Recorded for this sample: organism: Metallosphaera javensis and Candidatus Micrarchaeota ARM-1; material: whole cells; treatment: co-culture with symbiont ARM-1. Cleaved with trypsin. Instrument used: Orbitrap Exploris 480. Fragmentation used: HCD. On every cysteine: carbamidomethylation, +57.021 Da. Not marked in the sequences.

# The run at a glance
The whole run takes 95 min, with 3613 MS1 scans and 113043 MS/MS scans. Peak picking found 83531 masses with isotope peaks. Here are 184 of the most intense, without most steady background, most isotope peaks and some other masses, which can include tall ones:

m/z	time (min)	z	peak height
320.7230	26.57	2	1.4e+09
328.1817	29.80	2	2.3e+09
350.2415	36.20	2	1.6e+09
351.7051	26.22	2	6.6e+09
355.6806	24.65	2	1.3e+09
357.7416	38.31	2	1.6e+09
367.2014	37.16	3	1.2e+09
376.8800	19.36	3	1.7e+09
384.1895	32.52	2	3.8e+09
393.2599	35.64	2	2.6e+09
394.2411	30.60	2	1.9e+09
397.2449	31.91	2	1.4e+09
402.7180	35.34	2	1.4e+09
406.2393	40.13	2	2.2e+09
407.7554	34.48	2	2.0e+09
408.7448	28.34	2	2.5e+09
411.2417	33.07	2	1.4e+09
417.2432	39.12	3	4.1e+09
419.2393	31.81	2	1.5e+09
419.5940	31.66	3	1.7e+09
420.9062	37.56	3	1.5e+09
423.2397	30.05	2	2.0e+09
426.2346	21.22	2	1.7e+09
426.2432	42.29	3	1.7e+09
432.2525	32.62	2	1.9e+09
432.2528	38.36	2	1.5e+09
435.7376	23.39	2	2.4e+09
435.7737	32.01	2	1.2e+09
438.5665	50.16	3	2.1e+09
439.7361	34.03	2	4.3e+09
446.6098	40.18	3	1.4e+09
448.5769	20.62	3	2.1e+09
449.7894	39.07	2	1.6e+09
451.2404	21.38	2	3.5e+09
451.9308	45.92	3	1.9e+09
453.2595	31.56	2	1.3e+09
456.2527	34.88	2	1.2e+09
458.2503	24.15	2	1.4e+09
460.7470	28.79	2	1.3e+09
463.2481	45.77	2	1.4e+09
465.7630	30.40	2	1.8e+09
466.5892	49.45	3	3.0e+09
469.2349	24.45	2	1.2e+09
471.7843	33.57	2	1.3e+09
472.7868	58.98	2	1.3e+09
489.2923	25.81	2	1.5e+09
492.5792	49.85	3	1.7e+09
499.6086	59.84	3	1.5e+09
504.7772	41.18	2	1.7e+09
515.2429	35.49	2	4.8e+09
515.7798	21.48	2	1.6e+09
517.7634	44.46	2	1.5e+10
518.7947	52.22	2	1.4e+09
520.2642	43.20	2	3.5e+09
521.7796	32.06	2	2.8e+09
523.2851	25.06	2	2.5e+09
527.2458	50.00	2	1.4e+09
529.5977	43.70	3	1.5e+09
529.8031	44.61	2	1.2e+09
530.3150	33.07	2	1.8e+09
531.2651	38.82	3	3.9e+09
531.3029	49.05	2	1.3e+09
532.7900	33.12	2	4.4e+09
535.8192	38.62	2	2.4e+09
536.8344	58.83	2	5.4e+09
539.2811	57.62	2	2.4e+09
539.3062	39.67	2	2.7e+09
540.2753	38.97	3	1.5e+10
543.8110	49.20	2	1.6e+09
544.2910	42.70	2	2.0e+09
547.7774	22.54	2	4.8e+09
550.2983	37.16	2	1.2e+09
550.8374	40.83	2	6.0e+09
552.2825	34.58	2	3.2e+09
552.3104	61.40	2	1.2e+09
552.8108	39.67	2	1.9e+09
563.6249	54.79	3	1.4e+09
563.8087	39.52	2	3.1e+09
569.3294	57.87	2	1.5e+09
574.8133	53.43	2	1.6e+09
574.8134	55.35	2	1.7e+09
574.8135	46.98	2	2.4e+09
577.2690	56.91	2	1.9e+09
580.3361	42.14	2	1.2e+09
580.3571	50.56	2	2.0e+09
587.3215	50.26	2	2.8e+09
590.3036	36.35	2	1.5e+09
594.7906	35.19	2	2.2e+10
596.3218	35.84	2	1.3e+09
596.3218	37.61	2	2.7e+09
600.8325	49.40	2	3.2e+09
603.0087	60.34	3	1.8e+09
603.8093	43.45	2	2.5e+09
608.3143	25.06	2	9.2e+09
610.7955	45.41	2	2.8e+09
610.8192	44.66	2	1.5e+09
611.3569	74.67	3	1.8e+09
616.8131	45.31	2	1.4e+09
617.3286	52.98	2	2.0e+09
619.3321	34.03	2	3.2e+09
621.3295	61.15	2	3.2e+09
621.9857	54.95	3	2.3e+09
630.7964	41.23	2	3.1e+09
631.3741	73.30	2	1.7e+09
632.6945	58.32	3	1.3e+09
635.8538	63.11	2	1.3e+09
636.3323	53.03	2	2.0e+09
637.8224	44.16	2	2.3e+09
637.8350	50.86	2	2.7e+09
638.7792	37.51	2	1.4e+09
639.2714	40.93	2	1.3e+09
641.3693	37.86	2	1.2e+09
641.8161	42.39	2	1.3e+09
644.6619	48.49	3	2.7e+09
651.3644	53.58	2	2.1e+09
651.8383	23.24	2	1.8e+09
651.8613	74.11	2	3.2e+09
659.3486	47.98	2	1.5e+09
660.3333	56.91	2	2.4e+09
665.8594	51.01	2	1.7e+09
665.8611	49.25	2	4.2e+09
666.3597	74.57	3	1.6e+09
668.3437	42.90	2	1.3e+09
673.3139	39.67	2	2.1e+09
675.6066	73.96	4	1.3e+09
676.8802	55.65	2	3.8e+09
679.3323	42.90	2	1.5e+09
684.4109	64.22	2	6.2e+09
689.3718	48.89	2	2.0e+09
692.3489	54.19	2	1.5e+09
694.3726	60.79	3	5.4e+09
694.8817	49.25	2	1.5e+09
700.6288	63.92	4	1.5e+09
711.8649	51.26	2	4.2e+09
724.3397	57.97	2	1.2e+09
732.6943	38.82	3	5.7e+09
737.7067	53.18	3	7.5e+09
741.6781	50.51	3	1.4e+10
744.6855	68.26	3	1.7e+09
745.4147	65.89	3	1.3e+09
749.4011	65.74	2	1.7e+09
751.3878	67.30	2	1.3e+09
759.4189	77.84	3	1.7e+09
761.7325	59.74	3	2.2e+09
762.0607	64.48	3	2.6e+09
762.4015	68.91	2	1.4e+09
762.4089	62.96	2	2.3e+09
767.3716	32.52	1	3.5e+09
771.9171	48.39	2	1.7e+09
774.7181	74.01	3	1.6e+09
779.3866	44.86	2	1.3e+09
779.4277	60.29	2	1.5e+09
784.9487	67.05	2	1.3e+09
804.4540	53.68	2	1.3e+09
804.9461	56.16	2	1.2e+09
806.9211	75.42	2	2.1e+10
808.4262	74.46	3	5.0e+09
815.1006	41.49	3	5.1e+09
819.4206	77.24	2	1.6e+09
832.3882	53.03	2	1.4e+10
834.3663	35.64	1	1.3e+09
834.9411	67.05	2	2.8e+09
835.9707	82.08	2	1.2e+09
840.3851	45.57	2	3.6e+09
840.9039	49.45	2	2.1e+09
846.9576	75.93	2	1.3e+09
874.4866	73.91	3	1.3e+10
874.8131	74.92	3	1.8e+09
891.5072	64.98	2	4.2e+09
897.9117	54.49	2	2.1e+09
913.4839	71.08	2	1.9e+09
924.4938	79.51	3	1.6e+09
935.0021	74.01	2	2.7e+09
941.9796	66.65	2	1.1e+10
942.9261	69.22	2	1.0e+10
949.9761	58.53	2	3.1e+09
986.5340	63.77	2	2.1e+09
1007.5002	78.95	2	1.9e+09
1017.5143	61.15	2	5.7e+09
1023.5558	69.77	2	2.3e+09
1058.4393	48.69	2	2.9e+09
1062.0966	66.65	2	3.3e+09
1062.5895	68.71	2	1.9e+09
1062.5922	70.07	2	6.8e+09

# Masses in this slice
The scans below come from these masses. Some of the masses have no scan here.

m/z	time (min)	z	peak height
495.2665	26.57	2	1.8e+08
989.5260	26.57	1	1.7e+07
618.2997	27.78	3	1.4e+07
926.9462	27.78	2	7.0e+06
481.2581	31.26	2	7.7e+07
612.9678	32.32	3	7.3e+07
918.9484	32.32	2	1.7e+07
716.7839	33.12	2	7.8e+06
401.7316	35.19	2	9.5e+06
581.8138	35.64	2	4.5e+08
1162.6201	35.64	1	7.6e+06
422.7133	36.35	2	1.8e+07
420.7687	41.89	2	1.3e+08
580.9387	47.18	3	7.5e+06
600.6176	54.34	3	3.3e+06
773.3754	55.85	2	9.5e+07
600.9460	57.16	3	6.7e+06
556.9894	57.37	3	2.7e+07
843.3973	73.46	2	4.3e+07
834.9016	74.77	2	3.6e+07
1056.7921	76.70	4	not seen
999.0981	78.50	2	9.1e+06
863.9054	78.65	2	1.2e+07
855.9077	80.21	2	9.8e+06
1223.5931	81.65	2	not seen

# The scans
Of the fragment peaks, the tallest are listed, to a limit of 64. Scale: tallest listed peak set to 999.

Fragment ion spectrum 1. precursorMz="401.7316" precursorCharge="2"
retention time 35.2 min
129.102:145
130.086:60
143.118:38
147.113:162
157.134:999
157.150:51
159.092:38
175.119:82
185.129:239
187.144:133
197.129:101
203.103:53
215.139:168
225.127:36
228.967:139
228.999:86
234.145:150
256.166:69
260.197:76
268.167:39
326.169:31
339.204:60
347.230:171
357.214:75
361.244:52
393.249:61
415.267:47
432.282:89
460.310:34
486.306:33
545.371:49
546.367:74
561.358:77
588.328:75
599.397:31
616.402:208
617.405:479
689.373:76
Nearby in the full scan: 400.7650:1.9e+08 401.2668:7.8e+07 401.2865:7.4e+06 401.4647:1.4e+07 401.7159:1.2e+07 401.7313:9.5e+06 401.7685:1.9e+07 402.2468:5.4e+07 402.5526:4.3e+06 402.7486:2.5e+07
Rank 1: none found

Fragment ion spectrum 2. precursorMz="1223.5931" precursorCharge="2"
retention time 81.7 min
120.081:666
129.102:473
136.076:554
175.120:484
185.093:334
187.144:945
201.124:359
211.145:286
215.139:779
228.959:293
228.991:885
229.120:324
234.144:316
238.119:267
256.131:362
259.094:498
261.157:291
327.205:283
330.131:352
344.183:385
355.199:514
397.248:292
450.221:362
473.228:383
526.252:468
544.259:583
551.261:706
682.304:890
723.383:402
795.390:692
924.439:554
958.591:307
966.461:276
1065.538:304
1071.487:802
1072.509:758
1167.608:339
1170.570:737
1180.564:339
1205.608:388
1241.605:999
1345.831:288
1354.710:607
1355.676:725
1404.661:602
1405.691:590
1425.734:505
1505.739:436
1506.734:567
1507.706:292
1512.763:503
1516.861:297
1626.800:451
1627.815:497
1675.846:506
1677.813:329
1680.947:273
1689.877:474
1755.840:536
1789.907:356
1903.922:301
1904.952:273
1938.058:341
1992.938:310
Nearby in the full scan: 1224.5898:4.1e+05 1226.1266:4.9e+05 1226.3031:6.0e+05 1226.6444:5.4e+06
Rank 1: TLEEAFENSALAVFEIMTDTSK (confidence 0.99)
Peak labels: 234.14 [y2], 450.22 [y4], 551.26 [y5], 682.30 [y6], 795.39 [y7], 924.44 [y8], 1071.49 [y9], 1170.57 [y10], 1241.61 [y11], 1354.71 [y12], 1425.73 [y13], 1512.76 [y14], 1626.80 [y15], 1755.84 [y16], 215.14 [b2], 344.18 [b3], 473.23 [b4], 544.26 [b5], 129.10 [y1-H2O], 526.25 [b5-H2O], 1505.74 [b14-NH3], 187.14 [a2], 259.09 [internal-EE], 330.13 [internal-EEA], 120.08 [imm(F)], 1506.73 [b14-NH3 isotope], 1627.82 [y15 isotope]

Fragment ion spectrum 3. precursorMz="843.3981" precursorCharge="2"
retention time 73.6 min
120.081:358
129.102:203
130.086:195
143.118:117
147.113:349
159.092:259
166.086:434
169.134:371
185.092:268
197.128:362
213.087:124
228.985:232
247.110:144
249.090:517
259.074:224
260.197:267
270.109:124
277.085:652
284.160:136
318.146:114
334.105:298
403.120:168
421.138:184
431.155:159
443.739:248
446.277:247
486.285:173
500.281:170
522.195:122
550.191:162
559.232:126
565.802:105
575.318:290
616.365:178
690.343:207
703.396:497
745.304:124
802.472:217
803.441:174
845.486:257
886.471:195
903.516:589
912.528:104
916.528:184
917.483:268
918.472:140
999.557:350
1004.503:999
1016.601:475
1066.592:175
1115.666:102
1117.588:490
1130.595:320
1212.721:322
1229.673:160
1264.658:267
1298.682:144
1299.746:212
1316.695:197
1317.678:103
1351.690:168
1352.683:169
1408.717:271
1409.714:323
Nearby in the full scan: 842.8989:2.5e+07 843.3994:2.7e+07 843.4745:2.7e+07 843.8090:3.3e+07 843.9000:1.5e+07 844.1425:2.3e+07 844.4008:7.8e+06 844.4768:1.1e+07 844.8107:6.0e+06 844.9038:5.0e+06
Rank 1: M(+15.99)EGSFISNLDEWIK at M+1 (confidence 0.99)
Peak labels: 147.11 [y1], 260.20 [y2], 446.28 [y3], 575.32 [y4], 690.34 [y5], 1004.50 [y8], 1117.59 [y9], 1264.66 [y10], 1351.69 [y11], 1408.72 [y12], 277.09 [b2], 334.11 [b3], 421.14 [b4], 129.10 [y1-H2O], 130.09 [y1-NH3], 213.09 [b2-CH4SO], 259.07 [b2-H2O], 270.11 [b3-CH4SO], 550.19 [b5-H2O], 249.09 [a2], 431.16 [internal-DEW], 120.08 [imm(F)], 159.09 [imm(W)], 1352.68 [y11 isotope], 1409.71 [y12 isotope]

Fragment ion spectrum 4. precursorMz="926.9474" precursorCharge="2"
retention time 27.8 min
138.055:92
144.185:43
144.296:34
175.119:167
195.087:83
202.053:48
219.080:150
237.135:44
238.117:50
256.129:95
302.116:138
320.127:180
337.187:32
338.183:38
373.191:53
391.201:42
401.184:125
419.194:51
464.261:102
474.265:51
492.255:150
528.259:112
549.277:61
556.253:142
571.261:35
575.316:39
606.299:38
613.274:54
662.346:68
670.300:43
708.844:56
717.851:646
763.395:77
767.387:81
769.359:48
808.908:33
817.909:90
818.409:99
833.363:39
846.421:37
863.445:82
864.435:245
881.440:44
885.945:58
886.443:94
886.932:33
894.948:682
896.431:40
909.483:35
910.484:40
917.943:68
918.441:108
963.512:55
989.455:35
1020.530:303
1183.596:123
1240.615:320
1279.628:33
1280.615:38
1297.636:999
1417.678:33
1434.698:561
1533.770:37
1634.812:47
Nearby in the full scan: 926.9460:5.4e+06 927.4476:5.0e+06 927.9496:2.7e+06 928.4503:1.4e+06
Rank 1: AM(+15.99)TVHGGYGVTTSTGLER (confidence 0.99)
Peak labels: 175.12 [y1], 474.27 [y4], 575.32 [y5], 662.35 [y6], 763.40 [y7], 864.44 [y8], 963.51 [y9], 1020.53 [y10], 1183.60 [y11], 1240.62 [y12], 1297.64 [y13], 1434.70 [y14], 717.85 [y14^2+], 1533.77 [y15], 767.39 [y15^2+], 1634.81 [y16], 817.91 [y16^2+], 219.08 [b2], 320.13 [b3], 419.19 [b4], 556.25 [b5], 613.27 [b6], 670.30 [b7], 833.36 [b8], 989.46 [b10], 846.42 [y8-H2O], 1279.63 [y13-H2O], 1280.62 [y13-NH3], 1417.68 [y14-NH3], 708.84 [y14-H2O^2+], 808.91 [y16-H2O^2+], 256.13 [b3-CH4SO], 302.12 [b3-H2O], 401.18 [b4-H2O], 492.26 [b5-CH4SO], 549.28 [b6-CH4SO], 606.30 [b7-CH4SO], 769.36 [b8-CH4SO], 391.20 [a4], 528.26 [a5], 894.95 [prec-CH4SO^2+], 917.94 [prec-H2O^2+], 918.44 [prec-NH3^2+], 195.09 [internal-HG], 237.14 [internal-VH], 338.18 [internal-TVH], 818.41 [y16^2+ isotope]

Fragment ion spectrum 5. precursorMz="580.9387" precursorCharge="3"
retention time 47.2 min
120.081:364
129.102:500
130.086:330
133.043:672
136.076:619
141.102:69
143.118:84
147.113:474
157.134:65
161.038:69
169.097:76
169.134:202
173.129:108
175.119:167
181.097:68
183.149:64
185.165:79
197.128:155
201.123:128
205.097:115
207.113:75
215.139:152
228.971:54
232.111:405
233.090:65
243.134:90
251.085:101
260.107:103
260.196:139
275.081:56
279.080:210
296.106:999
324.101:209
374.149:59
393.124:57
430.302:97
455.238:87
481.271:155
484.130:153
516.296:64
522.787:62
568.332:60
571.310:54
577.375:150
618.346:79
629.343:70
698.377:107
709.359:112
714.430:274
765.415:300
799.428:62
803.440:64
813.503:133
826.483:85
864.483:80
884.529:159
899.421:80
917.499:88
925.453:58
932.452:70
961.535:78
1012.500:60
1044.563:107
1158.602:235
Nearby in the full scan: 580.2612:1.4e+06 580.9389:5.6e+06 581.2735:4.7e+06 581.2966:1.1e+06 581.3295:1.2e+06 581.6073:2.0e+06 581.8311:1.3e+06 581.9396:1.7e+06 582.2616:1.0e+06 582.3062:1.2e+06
Rank 1: CYCVNCAVHFGLIK (confidence 0.99)
Peak labels: 147.11 [y1], 260.20 [y2], 430.30 [y4], 577.38 [y5], 714.43 [y6], 813.50 [y7], 884.53 [y8], 1044.56 [y9], 522.79 [y9^2+], 1158.60 [y10], 629.34 [y11^2+], 709.36 [y12^2+], 324.10 [b2], 484.13 [b3], 129.10 [y1-H2O], 130.09 [y1-NH3], 133.04 [a1], 296.11 [a2], 205.10 [internal-FG], 232.11 [internal-CV-CO], 260.11 [internal-CV], 275.08 [internal-NC], 374.15 [internal-CVN], 455.24 [internal-AVHF], 120.08 [imm(F)], 136.08 [imm(Y)]

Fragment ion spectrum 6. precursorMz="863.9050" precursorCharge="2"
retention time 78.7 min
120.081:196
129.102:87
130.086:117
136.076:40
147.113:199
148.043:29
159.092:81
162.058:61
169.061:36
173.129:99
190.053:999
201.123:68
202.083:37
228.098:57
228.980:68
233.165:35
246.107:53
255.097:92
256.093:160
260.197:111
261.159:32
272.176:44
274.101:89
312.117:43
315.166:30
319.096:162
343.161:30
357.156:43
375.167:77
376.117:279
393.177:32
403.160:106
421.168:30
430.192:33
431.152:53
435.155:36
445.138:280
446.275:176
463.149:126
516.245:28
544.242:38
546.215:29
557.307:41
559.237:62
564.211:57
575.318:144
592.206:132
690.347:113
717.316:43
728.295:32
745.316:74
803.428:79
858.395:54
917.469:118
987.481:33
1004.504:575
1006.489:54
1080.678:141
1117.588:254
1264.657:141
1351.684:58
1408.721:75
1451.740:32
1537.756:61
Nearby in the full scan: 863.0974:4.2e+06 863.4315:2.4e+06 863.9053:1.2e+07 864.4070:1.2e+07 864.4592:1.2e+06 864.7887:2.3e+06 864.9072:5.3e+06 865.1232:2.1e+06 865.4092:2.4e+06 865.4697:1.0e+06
Rank 1: (+42.01)-M(+15.99)EGSFISNLDEWIK (confidence 0.99)
Peak labels: 147.11 [y1], 260.20 [y2], 446.28 [y3], 575.32 [y4], 690.35 [y5], 803.43 [y6], 917.47 [y7], 1004.50 [y8], 1117.59 [y9], 1264.66 [y10], 1351.68 [y11], 1408.72 [y12], 1537.76 [y13], 190.05 [b1], 319.10 [b2], 376.12 [b3], 463.15 [b4], 129.10 [y1-H2O], 130.09 [y1-NH3], 557.31 [y4-H2O], 987.48 [y8-NH3], 255.10 [b2-CH4SO], 312.12 [b3-CH4SO], 445.14 [b4-H2O], 592.21 [b5-H2O], 162.06 [a1], 435.16 [a4], 173.13 [internal-IS-CO], 201.12 [internal-IS], 202.08 [internal-SN], 233.17 [internal-FI-CO], 256.09 [internal-EGS-H2O], 261.16 [internal-FI], 274.10 [internal-EGS], 315.17 [internal-ISN], 343.16 [internal-NLD], 421.17 [internal-EGSF], 430.19 [internal-SNLD], 544.24 [internal-LDEW], 120.08 [imm(F)], 159.09 [imm(W)]

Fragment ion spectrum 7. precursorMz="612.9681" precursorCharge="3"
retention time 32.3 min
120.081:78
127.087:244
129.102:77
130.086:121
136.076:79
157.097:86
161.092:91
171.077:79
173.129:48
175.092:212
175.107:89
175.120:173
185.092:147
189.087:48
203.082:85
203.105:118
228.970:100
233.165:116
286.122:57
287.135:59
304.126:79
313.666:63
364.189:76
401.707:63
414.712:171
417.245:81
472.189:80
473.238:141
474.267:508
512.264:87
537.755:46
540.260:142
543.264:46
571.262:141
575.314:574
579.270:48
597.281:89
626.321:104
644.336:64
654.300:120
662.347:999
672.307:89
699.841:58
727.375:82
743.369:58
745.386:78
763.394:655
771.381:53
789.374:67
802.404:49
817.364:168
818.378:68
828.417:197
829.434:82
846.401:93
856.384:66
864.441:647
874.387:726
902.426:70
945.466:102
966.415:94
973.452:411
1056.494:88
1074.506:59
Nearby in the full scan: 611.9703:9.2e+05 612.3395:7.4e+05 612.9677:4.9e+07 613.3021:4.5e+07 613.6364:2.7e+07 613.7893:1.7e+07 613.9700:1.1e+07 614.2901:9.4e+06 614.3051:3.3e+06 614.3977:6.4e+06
Compared with scan 4, this peptide measures about 16.00 Da lighter. The peaks in common include that scan's y1, y4, y5, y6, y7 and y8. Moved by the same mass: that scan's b2 to 203.08, b5 to 540.26, b6 to 597.28, b7 to 654.30, b8 to 817.36.
Rank 1: AMTVHGGYGVTTSTGLER (confidence 0.99)
Peak labels: 175.12 [y1], 417.25 [y3], 474.27 [y4], 575.31 [y5], 662.35 [y6], 763.39 [y7], 864.44 [y8], 203.08 [b2], 540.26 [b5], 597.28 [b6], 654.30 [b7], 817.36 [b8], 874.39 [b9], 973.45 [b10], 1074.51 [b11], 537.76 [b11^2+], 287.14 [y2-NH3], 644.34 [y6-H2O], 745.39 [y7-H2O], 286.12 [b3-H2O], 579.27 [b6-H2O], 856.38 [b9-H2O], 1056.49 [b11-H2O], 175.09 [a2], 512.26 [a5], 789.37 [a8], 945.47 [a10], 129.10 [internal-GV-CO], 157.10 [internal-GV], 161.09 [internal-TS-CO], 171.08 [internal-TS-H2O], 189.09 [internal-TS], 136.08 [imm(Y)]

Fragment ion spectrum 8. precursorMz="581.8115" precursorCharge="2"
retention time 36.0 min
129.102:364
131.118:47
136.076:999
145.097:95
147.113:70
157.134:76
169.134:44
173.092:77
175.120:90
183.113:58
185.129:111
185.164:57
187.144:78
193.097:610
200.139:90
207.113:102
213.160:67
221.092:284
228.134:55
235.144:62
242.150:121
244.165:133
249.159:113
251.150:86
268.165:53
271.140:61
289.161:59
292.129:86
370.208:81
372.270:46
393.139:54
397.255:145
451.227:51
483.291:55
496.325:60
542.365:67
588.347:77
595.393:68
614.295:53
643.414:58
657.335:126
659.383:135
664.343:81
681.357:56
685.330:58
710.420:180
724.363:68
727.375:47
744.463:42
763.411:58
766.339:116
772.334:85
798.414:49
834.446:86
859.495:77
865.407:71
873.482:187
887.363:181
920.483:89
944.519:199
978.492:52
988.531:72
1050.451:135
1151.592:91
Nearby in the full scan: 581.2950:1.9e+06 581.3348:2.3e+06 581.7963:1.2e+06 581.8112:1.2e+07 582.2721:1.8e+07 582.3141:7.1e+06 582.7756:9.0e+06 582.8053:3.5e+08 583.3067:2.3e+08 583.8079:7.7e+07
Rank 1: IALVMNAESSK (confidence 0.90)
Peak labels: 147.11 [y1], 766.34 [y7], 865.41 [y8], 978.49 [y9], 185.13 [b2], 129.10 [y1-H2O], 157.13 [a2]

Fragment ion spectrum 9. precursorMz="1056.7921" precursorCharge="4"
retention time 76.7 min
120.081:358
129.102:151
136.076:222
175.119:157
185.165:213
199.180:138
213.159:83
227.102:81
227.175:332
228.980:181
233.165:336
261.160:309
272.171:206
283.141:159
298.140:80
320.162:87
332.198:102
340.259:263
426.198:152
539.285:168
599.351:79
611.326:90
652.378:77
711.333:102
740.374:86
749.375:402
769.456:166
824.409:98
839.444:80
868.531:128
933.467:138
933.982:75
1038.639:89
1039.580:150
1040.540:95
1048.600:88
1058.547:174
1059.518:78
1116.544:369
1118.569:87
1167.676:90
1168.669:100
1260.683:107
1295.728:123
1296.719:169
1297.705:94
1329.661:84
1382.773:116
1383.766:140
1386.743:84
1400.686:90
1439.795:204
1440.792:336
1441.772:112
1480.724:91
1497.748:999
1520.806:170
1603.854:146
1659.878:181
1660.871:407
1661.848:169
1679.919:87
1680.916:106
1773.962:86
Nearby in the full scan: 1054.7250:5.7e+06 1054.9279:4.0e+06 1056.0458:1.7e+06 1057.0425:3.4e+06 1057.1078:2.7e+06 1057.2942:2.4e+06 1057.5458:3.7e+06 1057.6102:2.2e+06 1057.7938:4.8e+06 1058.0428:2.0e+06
Rank 1: LFATFDLEM(+15.99)YLVNQFKVPEAQLIPANVGGYVEHEGIR (confidence 0.90)
Peak labels: 175.12 [y1], 611.33 [y5], 740.37 [y6], 839.44 [y7], 1059.52 [y9], 1116.54 [y10], 1329.66 [y12], 1400.69 [y13], 1497.75 [y14], 749.38 [y14^2+], 261.16 [b2], 332.20 [b3], 1480.72 [y14-NH3], 233.17 [a2], 283.14 [internal-PAN], 298.14 [internal-PEA], 320.16 [internal-FAT], 426.20 [internal-PEAQ], 539.29 [internal-PEAQL], 120.08 [imm(F)], 136.08 [imm(Y)]

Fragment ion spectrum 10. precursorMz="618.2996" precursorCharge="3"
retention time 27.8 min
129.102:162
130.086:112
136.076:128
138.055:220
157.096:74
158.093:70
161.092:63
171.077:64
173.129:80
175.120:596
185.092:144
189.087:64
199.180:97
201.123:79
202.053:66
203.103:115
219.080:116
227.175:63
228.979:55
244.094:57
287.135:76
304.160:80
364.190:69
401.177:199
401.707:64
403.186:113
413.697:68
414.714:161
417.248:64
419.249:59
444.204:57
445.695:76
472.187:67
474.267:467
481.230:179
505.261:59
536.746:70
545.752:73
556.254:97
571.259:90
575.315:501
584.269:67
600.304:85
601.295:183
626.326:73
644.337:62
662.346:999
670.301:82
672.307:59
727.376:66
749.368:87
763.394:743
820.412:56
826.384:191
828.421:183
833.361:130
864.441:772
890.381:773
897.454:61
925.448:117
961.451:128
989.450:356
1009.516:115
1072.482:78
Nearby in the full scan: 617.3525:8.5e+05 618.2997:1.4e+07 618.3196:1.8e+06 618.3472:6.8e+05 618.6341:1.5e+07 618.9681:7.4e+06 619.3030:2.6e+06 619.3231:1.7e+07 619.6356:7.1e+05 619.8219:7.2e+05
Same neutral mass as scan 4, at another charge and at about the same time. The peaks in common include that scan's b8, b10, y1, y4, y5, y6, y7 and y8.
Rank 1: AM(+15.99)TVHGGYGVTTSTGLER (confidence 0.99)
Peak labels: 175.12 [y1], 304.16 [y2], 417.25 [y3], 474.27 [y4], 575.32 [y5], 662.35 [y6], 763.39 [y7], 864.44 [y8], 219.08 [b2], 556.25 [b5], 670.30 [b7], 833.36 [b8], 890.38 [b9], 445.70 [b9^2+], 989.45 [b10], 545.75 [b11^2+], 158.09 [y1-NH3], 287.14 [y2-NH3], 644.34 [y6-H2O], 826.38 [b9-CH4SO], 925.45 [b10-CH4SO], 1072.48 [b11-H2O], 536.75 [b11-H2O^2+], 961.45 [a10], 129.10 [internal-GV-CO], 157.10 [internal-GV], 161.09 [internal-TS-CO], 171.08 [internal-TS-H2O], 173.13 [internal-TV-CO], 185.09 [internal-TT-H2O], 189.09 [internal-TS], 201.12 [internal-TV], 203.10 [internal-TT], 136.08 [imm(Y)]

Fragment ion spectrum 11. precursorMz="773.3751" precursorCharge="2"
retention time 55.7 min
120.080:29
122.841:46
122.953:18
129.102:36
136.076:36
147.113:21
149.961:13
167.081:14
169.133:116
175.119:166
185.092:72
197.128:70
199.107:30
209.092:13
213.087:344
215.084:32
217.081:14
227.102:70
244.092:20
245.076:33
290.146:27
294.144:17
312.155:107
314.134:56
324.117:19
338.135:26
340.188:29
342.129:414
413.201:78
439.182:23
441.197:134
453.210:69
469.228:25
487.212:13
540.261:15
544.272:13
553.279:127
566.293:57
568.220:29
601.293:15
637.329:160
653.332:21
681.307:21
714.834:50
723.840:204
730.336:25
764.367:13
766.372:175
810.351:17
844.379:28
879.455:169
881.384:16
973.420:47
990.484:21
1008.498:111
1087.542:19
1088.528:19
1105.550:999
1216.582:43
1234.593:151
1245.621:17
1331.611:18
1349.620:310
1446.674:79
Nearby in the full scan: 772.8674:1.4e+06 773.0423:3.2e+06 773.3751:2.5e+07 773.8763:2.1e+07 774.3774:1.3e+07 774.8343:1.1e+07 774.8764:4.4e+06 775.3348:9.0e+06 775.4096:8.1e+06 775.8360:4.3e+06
Rank 1: VPDEPELEALYDR (confidence 0.99)
Peak labels: 175.12 [y1], 290.15 [y2], 453.21 [y3], 566.29 [y4], 637.33 [y5], 766.37 [y6], 879.46 [y7], 1008.50 [y8], 1105.55 [y9], 553.28 [y9^2+], 1234.59 [y10], 1349.62 [y11], 1446.67 [y12], 723.84 [y12^2+], 197.13 [b2], 312.16 [b3], 441.20 [b4], 990.48 [y8-H2O], 1087.54 [y9-H2O], 1088.53 [y9-NH3], 544.27 [y9-H2O^2+], 1216.58 [y10-H2O], 1331.61 [y11-H2O], 714.83 [y12-H2O^2+], 294.14 [b3-H2O], 169.13 [a2], 413.20 [a4], 764.37 [prec-H2O^2+], 185.09 [internal-PD-CO], 199.11 [internal-EP-CO], 209.09 [internal-EP-H2O], 213.09 [internal-PD], 217.08 [internal-DE-CO], 227.10 [internal-EP], 245.08 [internal-DE], 324.12 [internal-PDE-H2O], 340.19 [internal-PEL], 342.13 [internal-PDE], 439.18 [internal-PDEP], 469.23 [internal-EPEL], 568.22 [internal-PDEPE], 681.31 [internal-PDEPEL], 136.08 [imm(Y)]

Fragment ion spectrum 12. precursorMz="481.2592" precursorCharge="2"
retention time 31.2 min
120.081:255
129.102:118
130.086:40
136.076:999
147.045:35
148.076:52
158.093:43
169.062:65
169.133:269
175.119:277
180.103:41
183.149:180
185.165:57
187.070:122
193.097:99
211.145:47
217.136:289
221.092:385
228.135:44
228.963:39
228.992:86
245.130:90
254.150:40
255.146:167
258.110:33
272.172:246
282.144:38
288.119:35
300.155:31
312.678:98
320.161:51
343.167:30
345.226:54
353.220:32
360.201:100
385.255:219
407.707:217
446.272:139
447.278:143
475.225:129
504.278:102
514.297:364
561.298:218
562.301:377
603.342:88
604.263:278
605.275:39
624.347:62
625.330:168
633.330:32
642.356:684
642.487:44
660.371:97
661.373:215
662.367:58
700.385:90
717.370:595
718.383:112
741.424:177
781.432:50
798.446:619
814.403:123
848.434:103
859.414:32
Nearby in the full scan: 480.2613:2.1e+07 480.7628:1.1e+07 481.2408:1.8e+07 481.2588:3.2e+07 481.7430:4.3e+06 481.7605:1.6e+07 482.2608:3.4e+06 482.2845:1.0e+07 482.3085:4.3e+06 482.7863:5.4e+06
Rank 1: YGVQELPR (confidence 0.99)
Peak labels: 175.12 [y1], 272.17 [y2], 385.26 [y3], 514.30 [y4], 642.36 [y5], 741.42 [y6], 798.45 [y7], 221.09 [b2], 320.16 [b3], 158.09 [y1-NH3], 255.15 [y2-NH3], 624.35 [y5-H2O], 625.33 [y5-NH3], 312.68 [y5-H2O^2+], 193.10 [a2], 183.15 [internal-LP-CO], 211.15 [internal-LP], 228.14 [internal-VQ], 258.11 [internal-QE], 136.08 [imm(Y)]

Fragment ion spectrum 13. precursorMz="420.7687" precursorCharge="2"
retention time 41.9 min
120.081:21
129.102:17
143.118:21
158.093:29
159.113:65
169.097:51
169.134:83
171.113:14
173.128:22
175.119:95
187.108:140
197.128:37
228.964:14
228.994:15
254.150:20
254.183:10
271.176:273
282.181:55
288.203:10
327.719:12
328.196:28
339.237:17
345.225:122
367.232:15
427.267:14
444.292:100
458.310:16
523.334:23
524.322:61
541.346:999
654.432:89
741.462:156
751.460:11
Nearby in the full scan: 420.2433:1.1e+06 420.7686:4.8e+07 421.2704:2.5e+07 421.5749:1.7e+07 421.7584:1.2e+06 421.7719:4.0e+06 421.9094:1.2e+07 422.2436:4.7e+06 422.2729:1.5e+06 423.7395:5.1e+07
Rank 1: VSIPVGLR (confidence 0.99)
Peak labels: 175.12 [y1], 288.20 [y2], 345.23 [y3], 444.29 [y4], 541.35 [y5], 271.18 [y5^2+], 654.43 [y6], 327.72 [y6^2+], 741.46 [y7], 187.11 [b2], 158.09 [y1-NH3], 328.20 [y3-NH3], 427.27 [y4-NH3], 524.32 [y5-NH3], 169.10 [b2-H2O], 282.18 [b3-H2O], 159.11 [a2], 143.12 [internal-GL-CO], 169.13 [internal-PV-CO], 171.11 [internal-GL], 197.13 [internal-PV], 254.15 [internal-PVG], 367.23 [internal-IPVG]

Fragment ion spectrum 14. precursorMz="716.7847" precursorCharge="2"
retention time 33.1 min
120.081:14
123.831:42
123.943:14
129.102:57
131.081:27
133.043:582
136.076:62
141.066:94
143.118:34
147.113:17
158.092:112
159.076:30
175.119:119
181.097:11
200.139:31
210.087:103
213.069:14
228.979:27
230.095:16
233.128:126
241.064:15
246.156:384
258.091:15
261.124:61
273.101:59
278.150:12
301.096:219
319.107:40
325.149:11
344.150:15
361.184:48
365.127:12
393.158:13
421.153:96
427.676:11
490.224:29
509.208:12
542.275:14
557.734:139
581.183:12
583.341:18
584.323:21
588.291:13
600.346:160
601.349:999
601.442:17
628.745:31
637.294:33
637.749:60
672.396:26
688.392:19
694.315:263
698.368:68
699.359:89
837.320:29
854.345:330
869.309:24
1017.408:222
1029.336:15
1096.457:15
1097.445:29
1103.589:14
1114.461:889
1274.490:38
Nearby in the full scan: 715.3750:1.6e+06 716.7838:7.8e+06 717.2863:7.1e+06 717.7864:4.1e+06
Rank 1: GTCPYCGFEDAR (confidence 0.99)
Peak labels: 175.12 [y1], 246.16 [y2], 361.18 [y3], 490.22 [y4], 637.29 [y5], 694.32 [y6], 854.35 [y7], 427.68 [y7^2+], 1017.41 [y8], 509.21 [y8^2+], 1114.46 [y9], 557.73 [y9^2+], 1274.49 [y10], 637.75 [y10^2+], 159.08 [b2], 319.11 [b3], 158.09 [y1-NH3], 837.32 [y7-NH3], 1096.46 [y9-H2O], 628.75 [y10-H2O^2+], 141.07 [b2-H2O], 301.10 [b3-H2O], 131.08 [a2], 230.10 [internal-CP-CO], 233.13 [internal-PY-CO], 258.09 [internal-CP], 261.12 [internal-PY], 365.13 [internal-CGF], 421.15 [internal-CPY], 581.18 [internal-CPYC], 120.08 [imm(F)], 133.04 [imm(C(cam))], 136.08 [imm(Y)]

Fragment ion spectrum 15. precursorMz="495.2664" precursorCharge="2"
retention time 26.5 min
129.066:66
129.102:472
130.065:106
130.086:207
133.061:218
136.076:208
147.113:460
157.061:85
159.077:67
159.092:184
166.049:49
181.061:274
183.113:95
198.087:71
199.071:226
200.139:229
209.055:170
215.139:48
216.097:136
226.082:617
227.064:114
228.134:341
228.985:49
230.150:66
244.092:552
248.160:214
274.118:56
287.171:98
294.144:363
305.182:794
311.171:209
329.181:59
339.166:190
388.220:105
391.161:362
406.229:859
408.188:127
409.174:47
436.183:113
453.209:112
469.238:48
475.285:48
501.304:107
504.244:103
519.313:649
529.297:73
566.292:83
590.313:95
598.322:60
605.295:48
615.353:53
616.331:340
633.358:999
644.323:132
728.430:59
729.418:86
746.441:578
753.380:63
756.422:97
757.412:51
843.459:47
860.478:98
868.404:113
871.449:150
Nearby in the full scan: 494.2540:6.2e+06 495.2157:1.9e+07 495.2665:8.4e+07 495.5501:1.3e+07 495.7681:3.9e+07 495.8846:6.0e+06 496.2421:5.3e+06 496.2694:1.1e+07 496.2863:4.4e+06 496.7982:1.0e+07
Rank 1: ENLNLTGTK (confidence 0.99)
Peak labels: 147.11 [y1], 248.16 [y2], 305.18 [y3], 406.23 [y4], 519.31 [y5], 633.36 [y6], 746.44 [y7], 860.48 [y8], 244.09 [b2], 129.10 [y1-H2O], 130.09 [y1-NH3], 230.15 [y2-H2O], 287.17 [y3-H2O], 388.22 [y4-H2O], 501.30 [y5-H2O], 616.33 [y6-NH3], 728.43 [y7-H2O], 729.42 [y7-NH3], 843.46 [y8-NH3], 226.08 [b2-H2O], 227.06 [b2-NH3], 339.17 [b3-H2O], 453.21 [b4-H2O], 566.29 [b5-H2O], 216.10 [a2], 329.18 [a3], 159.08 [internal-TG], 200.14 [internal-NL-CO], 215.14 [internal-LT], 228.13 [internal-NL]

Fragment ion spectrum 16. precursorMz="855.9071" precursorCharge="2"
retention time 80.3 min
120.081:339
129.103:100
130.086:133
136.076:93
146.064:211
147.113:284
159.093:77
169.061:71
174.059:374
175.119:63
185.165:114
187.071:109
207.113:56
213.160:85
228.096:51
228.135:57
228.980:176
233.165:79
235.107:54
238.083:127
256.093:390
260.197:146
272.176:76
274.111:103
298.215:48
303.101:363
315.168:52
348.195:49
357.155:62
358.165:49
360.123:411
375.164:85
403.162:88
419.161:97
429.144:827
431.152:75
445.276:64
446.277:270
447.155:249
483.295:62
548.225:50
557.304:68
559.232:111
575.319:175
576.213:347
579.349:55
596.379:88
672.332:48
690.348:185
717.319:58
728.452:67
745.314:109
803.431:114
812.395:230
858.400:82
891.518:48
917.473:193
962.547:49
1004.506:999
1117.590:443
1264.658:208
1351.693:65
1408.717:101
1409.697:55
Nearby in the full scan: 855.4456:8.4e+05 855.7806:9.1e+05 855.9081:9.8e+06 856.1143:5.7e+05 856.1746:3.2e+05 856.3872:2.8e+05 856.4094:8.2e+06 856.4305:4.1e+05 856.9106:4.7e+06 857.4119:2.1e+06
Against scan 6, this peptide measures about 16.00 Da lighter. The peaks in common include scan 6's y5, y6, y7, y8, y9, y10, y11 and y12. Moved by the same mass: that scan's b1 to 174.06, b2 to 303.10, b3 to 360.12, b4 to 447.16.
Rank 1: (+42.01)-MEGSFISNLDEWIK (confidence 0.99)
Peak labels: 147.11 [y1], 260.20 [y2], 446.28 [y3], 575.32 [y4], 690.35 [y5], 803.43 [y6], 917.47 [y7], 1004.51 [y8], 1117.59 [y9], 1264.66 [y10], 1351.69 [y11], 1408.72 [y12], 174.06 [b1], 303.10 [b2], 360.12 [b3], 447.16 [b4], 129.10 [y1-H2O], 130.09 [y1-NH3], 557.30 [y4-H2O], 672.33 [y5-H2O], 429.14 [b4-H2O], 576.21 [b5-H2O], 146.06 [a1], 419.16 [a4], 169.06 [internal-EG-H2O], 187.07 [internal-EG], 207.11 [internal-SF-CO], 228.14 [internal-NL], 235.11 [internal-SF], 315.17 [internal-ISN], 348.20 [internal-SFI], 120.08 [imm(F)], 159.09 [imm(W)]

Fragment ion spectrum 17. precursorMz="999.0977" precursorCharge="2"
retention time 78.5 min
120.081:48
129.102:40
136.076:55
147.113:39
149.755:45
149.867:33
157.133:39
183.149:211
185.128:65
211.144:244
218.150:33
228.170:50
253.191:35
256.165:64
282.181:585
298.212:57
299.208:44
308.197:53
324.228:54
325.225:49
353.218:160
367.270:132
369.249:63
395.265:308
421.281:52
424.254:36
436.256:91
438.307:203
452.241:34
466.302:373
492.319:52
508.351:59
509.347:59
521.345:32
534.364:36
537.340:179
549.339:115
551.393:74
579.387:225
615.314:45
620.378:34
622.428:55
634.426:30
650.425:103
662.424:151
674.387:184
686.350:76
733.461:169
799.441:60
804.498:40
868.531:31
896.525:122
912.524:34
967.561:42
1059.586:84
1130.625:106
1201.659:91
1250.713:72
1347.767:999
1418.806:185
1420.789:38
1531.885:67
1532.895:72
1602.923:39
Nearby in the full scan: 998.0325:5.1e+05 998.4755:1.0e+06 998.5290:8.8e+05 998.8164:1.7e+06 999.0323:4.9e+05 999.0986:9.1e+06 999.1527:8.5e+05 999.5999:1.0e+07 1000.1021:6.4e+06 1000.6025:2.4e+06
Rank 1: LAPLALAPPLQLIAYYAAK (confidence 0.99)
Peak labels: 147.11 [y1], 218.15 [y2], 615.31 [y5], 686.35 [y6], 799.44 [y7], 912.52 [y8], 1250.71 [y11], 1347.77 [y12], 674.39 [y12^2+], 1418.81 [y13], 1531.89 [y14], 1602.92 [y15], 185.13 [b2], 282.18 [b3], 395.27 [b4], 466.30 [b5], 579.39 [b6], 650.43 [b7], 129.10 [y1-H2O], 157.13 [a2], 367.27 [a4], 438.31 [a5], 551.39 [a6], 622.43 [a7], 183.15 [internal-PL-CO], 211.14 [internal-PL], 256.17 [internal-ALA], 298.21 [internal-LAL], 308.20 [internal-PPL], 353.22 [internal-APLA], 369.25 [internal-LALA], 436.26 [internal-PPLQ], 549.34 [internal-PPLQL], 662.42 [internal-PPLQLI], 136.08 [imm(Y)], 1532.90 [y14 isotope]

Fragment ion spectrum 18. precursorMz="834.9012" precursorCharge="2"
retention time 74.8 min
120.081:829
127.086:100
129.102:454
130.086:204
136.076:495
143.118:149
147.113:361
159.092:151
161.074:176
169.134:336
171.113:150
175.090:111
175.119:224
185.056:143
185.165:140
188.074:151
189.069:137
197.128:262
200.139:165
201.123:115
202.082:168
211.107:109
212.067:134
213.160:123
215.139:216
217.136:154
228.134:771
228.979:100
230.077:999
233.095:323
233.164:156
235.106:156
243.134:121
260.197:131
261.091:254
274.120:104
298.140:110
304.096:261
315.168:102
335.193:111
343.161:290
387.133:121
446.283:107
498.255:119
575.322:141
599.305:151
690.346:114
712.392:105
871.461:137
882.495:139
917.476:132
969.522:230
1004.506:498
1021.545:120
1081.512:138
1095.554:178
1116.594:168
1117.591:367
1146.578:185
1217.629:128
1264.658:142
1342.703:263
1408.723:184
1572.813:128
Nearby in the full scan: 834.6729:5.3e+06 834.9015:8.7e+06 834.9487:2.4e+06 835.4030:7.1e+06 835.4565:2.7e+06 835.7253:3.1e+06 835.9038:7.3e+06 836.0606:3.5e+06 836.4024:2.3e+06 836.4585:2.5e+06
Relative to scan 16, the neutral mass is about 42.01 Da lighter. The peaks in common include scan 16's y2, y4, y5, y7, y8, y9, y10 and y12. Shifted by that mass: that scan's b2 to 261.09.
Rank 1: MEGSFISNLDEWIK (confidence 0.99)
Peak labels: 147.11 [y1], 260.20 [y2], 575.32 [y4], 690.35 [y5], 917.48 [y7], 1004.51 [y8], 1117.59 [y9], 1264.66 [y10], 1408.72 [y12], 261.09 [b2], 129.10 [y1-H2O], 130.09 [y1-NH3], 387.13 [b4-H2O], 233.10 [a2], 315.17 [internal-ISN], 343.16 [internal-NLD], 120.08 [imm(F)], 159.09 [imm(W)]

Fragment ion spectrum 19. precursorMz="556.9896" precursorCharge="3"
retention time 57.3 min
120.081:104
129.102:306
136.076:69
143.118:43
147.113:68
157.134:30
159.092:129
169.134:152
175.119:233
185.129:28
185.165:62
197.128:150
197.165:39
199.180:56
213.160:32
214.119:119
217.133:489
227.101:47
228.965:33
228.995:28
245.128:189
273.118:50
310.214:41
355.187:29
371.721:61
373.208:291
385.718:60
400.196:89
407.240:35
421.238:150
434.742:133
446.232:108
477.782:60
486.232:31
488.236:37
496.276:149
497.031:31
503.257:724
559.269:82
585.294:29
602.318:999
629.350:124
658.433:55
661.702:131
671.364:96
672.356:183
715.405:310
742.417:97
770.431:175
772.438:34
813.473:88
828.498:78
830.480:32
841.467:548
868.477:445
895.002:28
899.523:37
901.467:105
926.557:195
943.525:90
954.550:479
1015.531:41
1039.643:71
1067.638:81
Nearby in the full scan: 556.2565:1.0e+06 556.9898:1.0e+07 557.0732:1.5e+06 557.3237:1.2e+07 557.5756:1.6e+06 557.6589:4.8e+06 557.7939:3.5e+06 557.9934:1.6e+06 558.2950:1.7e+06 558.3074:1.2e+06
Rank 1: GGVRPFGVALIVGGVDR (confidence 0.99)
Peak labels: 175.12 [y1], 446.23 [y4], 503.26 [y5], 602.32 [y6], 715.41 [y7], 828.50 [y8], 899.52 [y9], 214.12 [b3], 671.36 [b7], 770.43 [b8], 385.72 [b8^2+], 841.47 [b9], 421.24 [b9^2+], 954.55 [b10], 477.78 [b10^2+], 1067.64 [b11], 273.12 [y2-NH3], 486.23 [y5-NH3], 585.29 [y6-NH3], 813.47 [a9], 926.56 [a10], 1039.64 [a11], 157.13 [internal-AL-CO], 185.13 [internal-AL], 185.17 [internal-IV-CO], 213.16 [internal-IV], 217.13 [internal-PF-CO], 245.13 [internal-PF], 120.08 [imm(F)]

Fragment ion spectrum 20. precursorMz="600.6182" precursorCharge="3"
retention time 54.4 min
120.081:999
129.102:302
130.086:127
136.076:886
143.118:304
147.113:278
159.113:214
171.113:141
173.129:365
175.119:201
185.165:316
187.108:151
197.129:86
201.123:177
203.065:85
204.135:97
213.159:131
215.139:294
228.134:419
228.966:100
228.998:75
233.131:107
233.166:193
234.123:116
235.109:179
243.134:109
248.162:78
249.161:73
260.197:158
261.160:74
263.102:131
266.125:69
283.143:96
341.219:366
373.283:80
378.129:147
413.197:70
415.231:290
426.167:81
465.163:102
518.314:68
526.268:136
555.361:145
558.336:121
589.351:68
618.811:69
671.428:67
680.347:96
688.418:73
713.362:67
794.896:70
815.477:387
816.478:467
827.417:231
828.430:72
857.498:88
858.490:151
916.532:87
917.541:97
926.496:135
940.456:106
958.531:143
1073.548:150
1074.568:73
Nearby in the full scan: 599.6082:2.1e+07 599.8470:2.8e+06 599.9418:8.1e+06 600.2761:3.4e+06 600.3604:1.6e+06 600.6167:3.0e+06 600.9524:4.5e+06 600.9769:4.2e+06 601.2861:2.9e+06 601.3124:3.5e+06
Rank 1: VSDFDYFVFHQPNGK (confidence 0.99)
Peak labels: 147.11 [y1], 204.14 [y2], 415.23 [y4], 680.35 [y6], 827.42 [y7], 1073.55 [y9], 618.81 [y10^2+], 187.11 [b2], 129.10 [y1-H2O], 130.09 [y1-NH3], 526.27 [y5-NH3], 159.11 [a2], 378.13 [internal-DFD], 426.17 [internal-FDY], 465.16 [internal-SDFD], 120.08 [imm(F)], 136.08 [imm(Y)]

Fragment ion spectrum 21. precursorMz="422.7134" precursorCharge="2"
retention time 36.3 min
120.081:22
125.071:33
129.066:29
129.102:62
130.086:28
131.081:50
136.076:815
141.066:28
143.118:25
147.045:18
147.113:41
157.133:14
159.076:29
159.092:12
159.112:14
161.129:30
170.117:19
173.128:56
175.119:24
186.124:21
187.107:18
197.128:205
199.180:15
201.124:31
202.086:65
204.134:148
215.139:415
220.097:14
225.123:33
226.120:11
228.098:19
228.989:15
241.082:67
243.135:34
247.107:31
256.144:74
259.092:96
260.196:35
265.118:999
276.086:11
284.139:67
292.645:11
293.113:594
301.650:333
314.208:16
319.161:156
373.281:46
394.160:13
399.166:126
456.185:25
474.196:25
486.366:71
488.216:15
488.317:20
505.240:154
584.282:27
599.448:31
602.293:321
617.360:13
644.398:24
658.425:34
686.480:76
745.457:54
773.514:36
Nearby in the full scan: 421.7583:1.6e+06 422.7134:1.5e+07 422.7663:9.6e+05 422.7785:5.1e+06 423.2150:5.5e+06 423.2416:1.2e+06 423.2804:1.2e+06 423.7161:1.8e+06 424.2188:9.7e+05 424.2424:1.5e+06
Rank 1: ELPWDGK (confidence 0.90)
Peak labels: 147.11 [y1], 204.13 [y2], 319.16 [y3], 505.24 [y4], 602.29 [y5], 301.65 [y5^2+], 243.14 [b2], 129.10 [y1-H2O], 130.09 [y1-NH3], 186.12 [y2-H2O], 187.11 [y2-NH3], 488.22 [y4-NH3], 584.28 [y5-H2O], 292.65 [y5-H2O^2+], 225.12 [b2-H2O], 215.14 [a2], 399.17 [internal-PWD], 456.19 [internal-PWDG], 159.09 [imm(W)]

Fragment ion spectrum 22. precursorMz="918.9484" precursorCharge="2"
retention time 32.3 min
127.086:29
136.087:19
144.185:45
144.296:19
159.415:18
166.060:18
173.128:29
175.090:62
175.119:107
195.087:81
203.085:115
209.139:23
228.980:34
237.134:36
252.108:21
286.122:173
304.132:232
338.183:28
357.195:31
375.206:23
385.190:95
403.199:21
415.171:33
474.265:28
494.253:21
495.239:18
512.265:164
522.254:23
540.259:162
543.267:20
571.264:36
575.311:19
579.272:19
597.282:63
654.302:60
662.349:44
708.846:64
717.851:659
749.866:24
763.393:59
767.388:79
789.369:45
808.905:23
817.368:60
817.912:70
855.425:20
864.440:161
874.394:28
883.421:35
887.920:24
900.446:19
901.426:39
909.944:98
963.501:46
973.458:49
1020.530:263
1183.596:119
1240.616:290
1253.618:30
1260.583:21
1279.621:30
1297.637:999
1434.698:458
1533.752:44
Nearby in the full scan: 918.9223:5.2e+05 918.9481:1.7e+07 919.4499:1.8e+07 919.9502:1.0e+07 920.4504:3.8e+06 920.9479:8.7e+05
The same neutral mass as scan 7, in a different charge state and at about the same time. Shared peaks include scan 7's b9, b10, y1, y4, y5, y6, y7 and y8.
Rank 1: AMTVHGGYGVTTSTGLER (confidence 0.99)
Peak labels: 175.12 [y1], 474.27 [y4], 575.31 [y5], 662.35 [y6], 763.39 [y7], 864.44 [y8], 963.50 [y9], 1020.53 [y10], 1183.60 [y11], 1240.62 [y12], 1297.64 [y13], 1434.70 [y14], 717.85 [y14^2+], 767.39 [y15^2+], 817.91 [y16^2+], 883.42 [y17^2+], 203.09 [b2], 304.13 [b3], 403.20 [b4], 540.26 [b5], 597.28 [b6], 654.30 [b7], 817.37 [b8], 874.39 [b9], 973.46 [b10], 1533.75 [b16], 1279.62 [y13-H2O], 708.85 [y14-H2O^2+], 808.91 [y16-H2O^2+], 286.12 [b3-H2O], 385.19 [b4-H2O], 522.25 [b5-H2O], 579.27 [b6-H2O], 175.09 [a2], 375.21 [a4], 512.27 [a5], 789.37 [a8], 909.94 [prec-H2O^2+], 195.09 [internal-HG], 209.14 [internal-VH-CO], 237.13 [internal-VH], 252.11 [internal-HGG], 338.18 [internal-TVH], 415.17 [internal-HGGY]

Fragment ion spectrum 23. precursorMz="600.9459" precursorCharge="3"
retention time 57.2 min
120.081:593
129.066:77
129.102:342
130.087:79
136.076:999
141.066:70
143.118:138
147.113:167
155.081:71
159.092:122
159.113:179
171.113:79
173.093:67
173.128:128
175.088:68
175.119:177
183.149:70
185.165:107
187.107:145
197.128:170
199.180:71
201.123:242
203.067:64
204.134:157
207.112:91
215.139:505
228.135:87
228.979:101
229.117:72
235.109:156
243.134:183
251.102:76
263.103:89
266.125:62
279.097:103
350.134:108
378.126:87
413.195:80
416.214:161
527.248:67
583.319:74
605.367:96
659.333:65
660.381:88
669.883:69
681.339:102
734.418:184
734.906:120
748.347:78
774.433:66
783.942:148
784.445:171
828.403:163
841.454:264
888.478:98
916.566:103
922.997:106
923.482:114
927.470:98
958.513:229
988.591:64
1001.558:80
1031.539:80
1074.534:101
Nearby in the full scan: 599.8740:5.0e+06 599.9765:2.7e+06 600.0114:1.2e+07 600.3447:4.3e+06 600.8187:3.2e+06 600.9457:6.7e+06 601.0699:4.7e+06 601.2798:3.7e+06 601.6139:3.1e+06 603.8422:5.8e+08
Relative to scan 20, the neutral mass is about 0.98 Da heavier. The peaks in common include scan 20's b2, y1 and y2. Moved by the same mass: scan 20's y4 to 416.21, y6 to 681.34, y7 to 828.40, y9 to 1074.53.
Rank 1: VSDFDYFVFHQPN(+0.98)GK (confidence 0.98)
Peak labels: 147.11 [y1], 204.13 [y2], 416.21 [y4], 681.34 [y6], 828.40 [y7], 927.47 [y8], 1074.53 [y9], 187.11 [b2], 129.10 [y1-H2O], 130.09 [y1-NH3], 527.25 [y5-NH3], 159.11 [a2], 350.13 [internal-SDF], 413.20 [internal-FHQ], 120.08 [imm(F)], 136.08 [imm(Y)]

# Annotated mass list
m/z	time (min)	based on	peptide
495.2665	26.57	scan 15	ENLNLTGTK
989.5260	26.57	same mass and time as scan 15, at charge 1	ENLNLTGTK
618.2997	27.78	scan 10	AM(+15.99)TVHGGYGVTTSTGLER
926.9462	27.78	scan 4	AM(+15.99)TVHGGYGVTTSTGLER
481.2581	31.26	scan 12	YGVQELPR
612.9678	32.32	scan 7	AMTVHGGYGVTTSTGLER
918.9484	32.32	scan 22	AMTVHGGYGVTTSTGLER
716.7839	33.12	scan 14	GTCPYCGFEDAR
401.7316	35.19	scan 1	unknown
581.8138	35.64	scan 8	IALVMNAESSK
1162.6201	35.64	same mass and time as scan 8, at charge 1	IALVMNAESSK
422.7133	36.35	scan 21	ELPWDGK
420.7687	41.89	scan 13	VSIPVGLR
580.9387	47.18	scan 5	CYCVNCAVHFGLIK
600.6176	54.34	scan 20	VSDFDYFVFHQPNGK
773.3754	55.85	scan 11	VPDEPELEALYDR
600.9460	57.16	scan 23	VSDFDYFVFHQPN(+0.98)GK
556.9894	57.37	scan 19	GGVRPFGVALIVGGVDR
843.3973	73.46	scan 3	M(+15.99)EGSFISNLDEWIK at M+1
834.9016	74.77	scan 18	MEGSFISNLDEWIK
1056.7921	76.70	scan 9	LFATFDLEM(+15.99)YLVNQFKVPEAQLIPANVGGYVEHEGIR
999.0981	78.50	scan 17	LAPLALAPPLQLIAYYAAK
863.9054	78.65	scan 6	(+42.01)-M(+15.99)EGSFISNLDEWIK
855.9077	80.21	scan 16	(+42.01)-MEGSFISNLDEWIK
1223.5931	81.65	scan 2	TLEEAFENSALAVFEIMTDTSK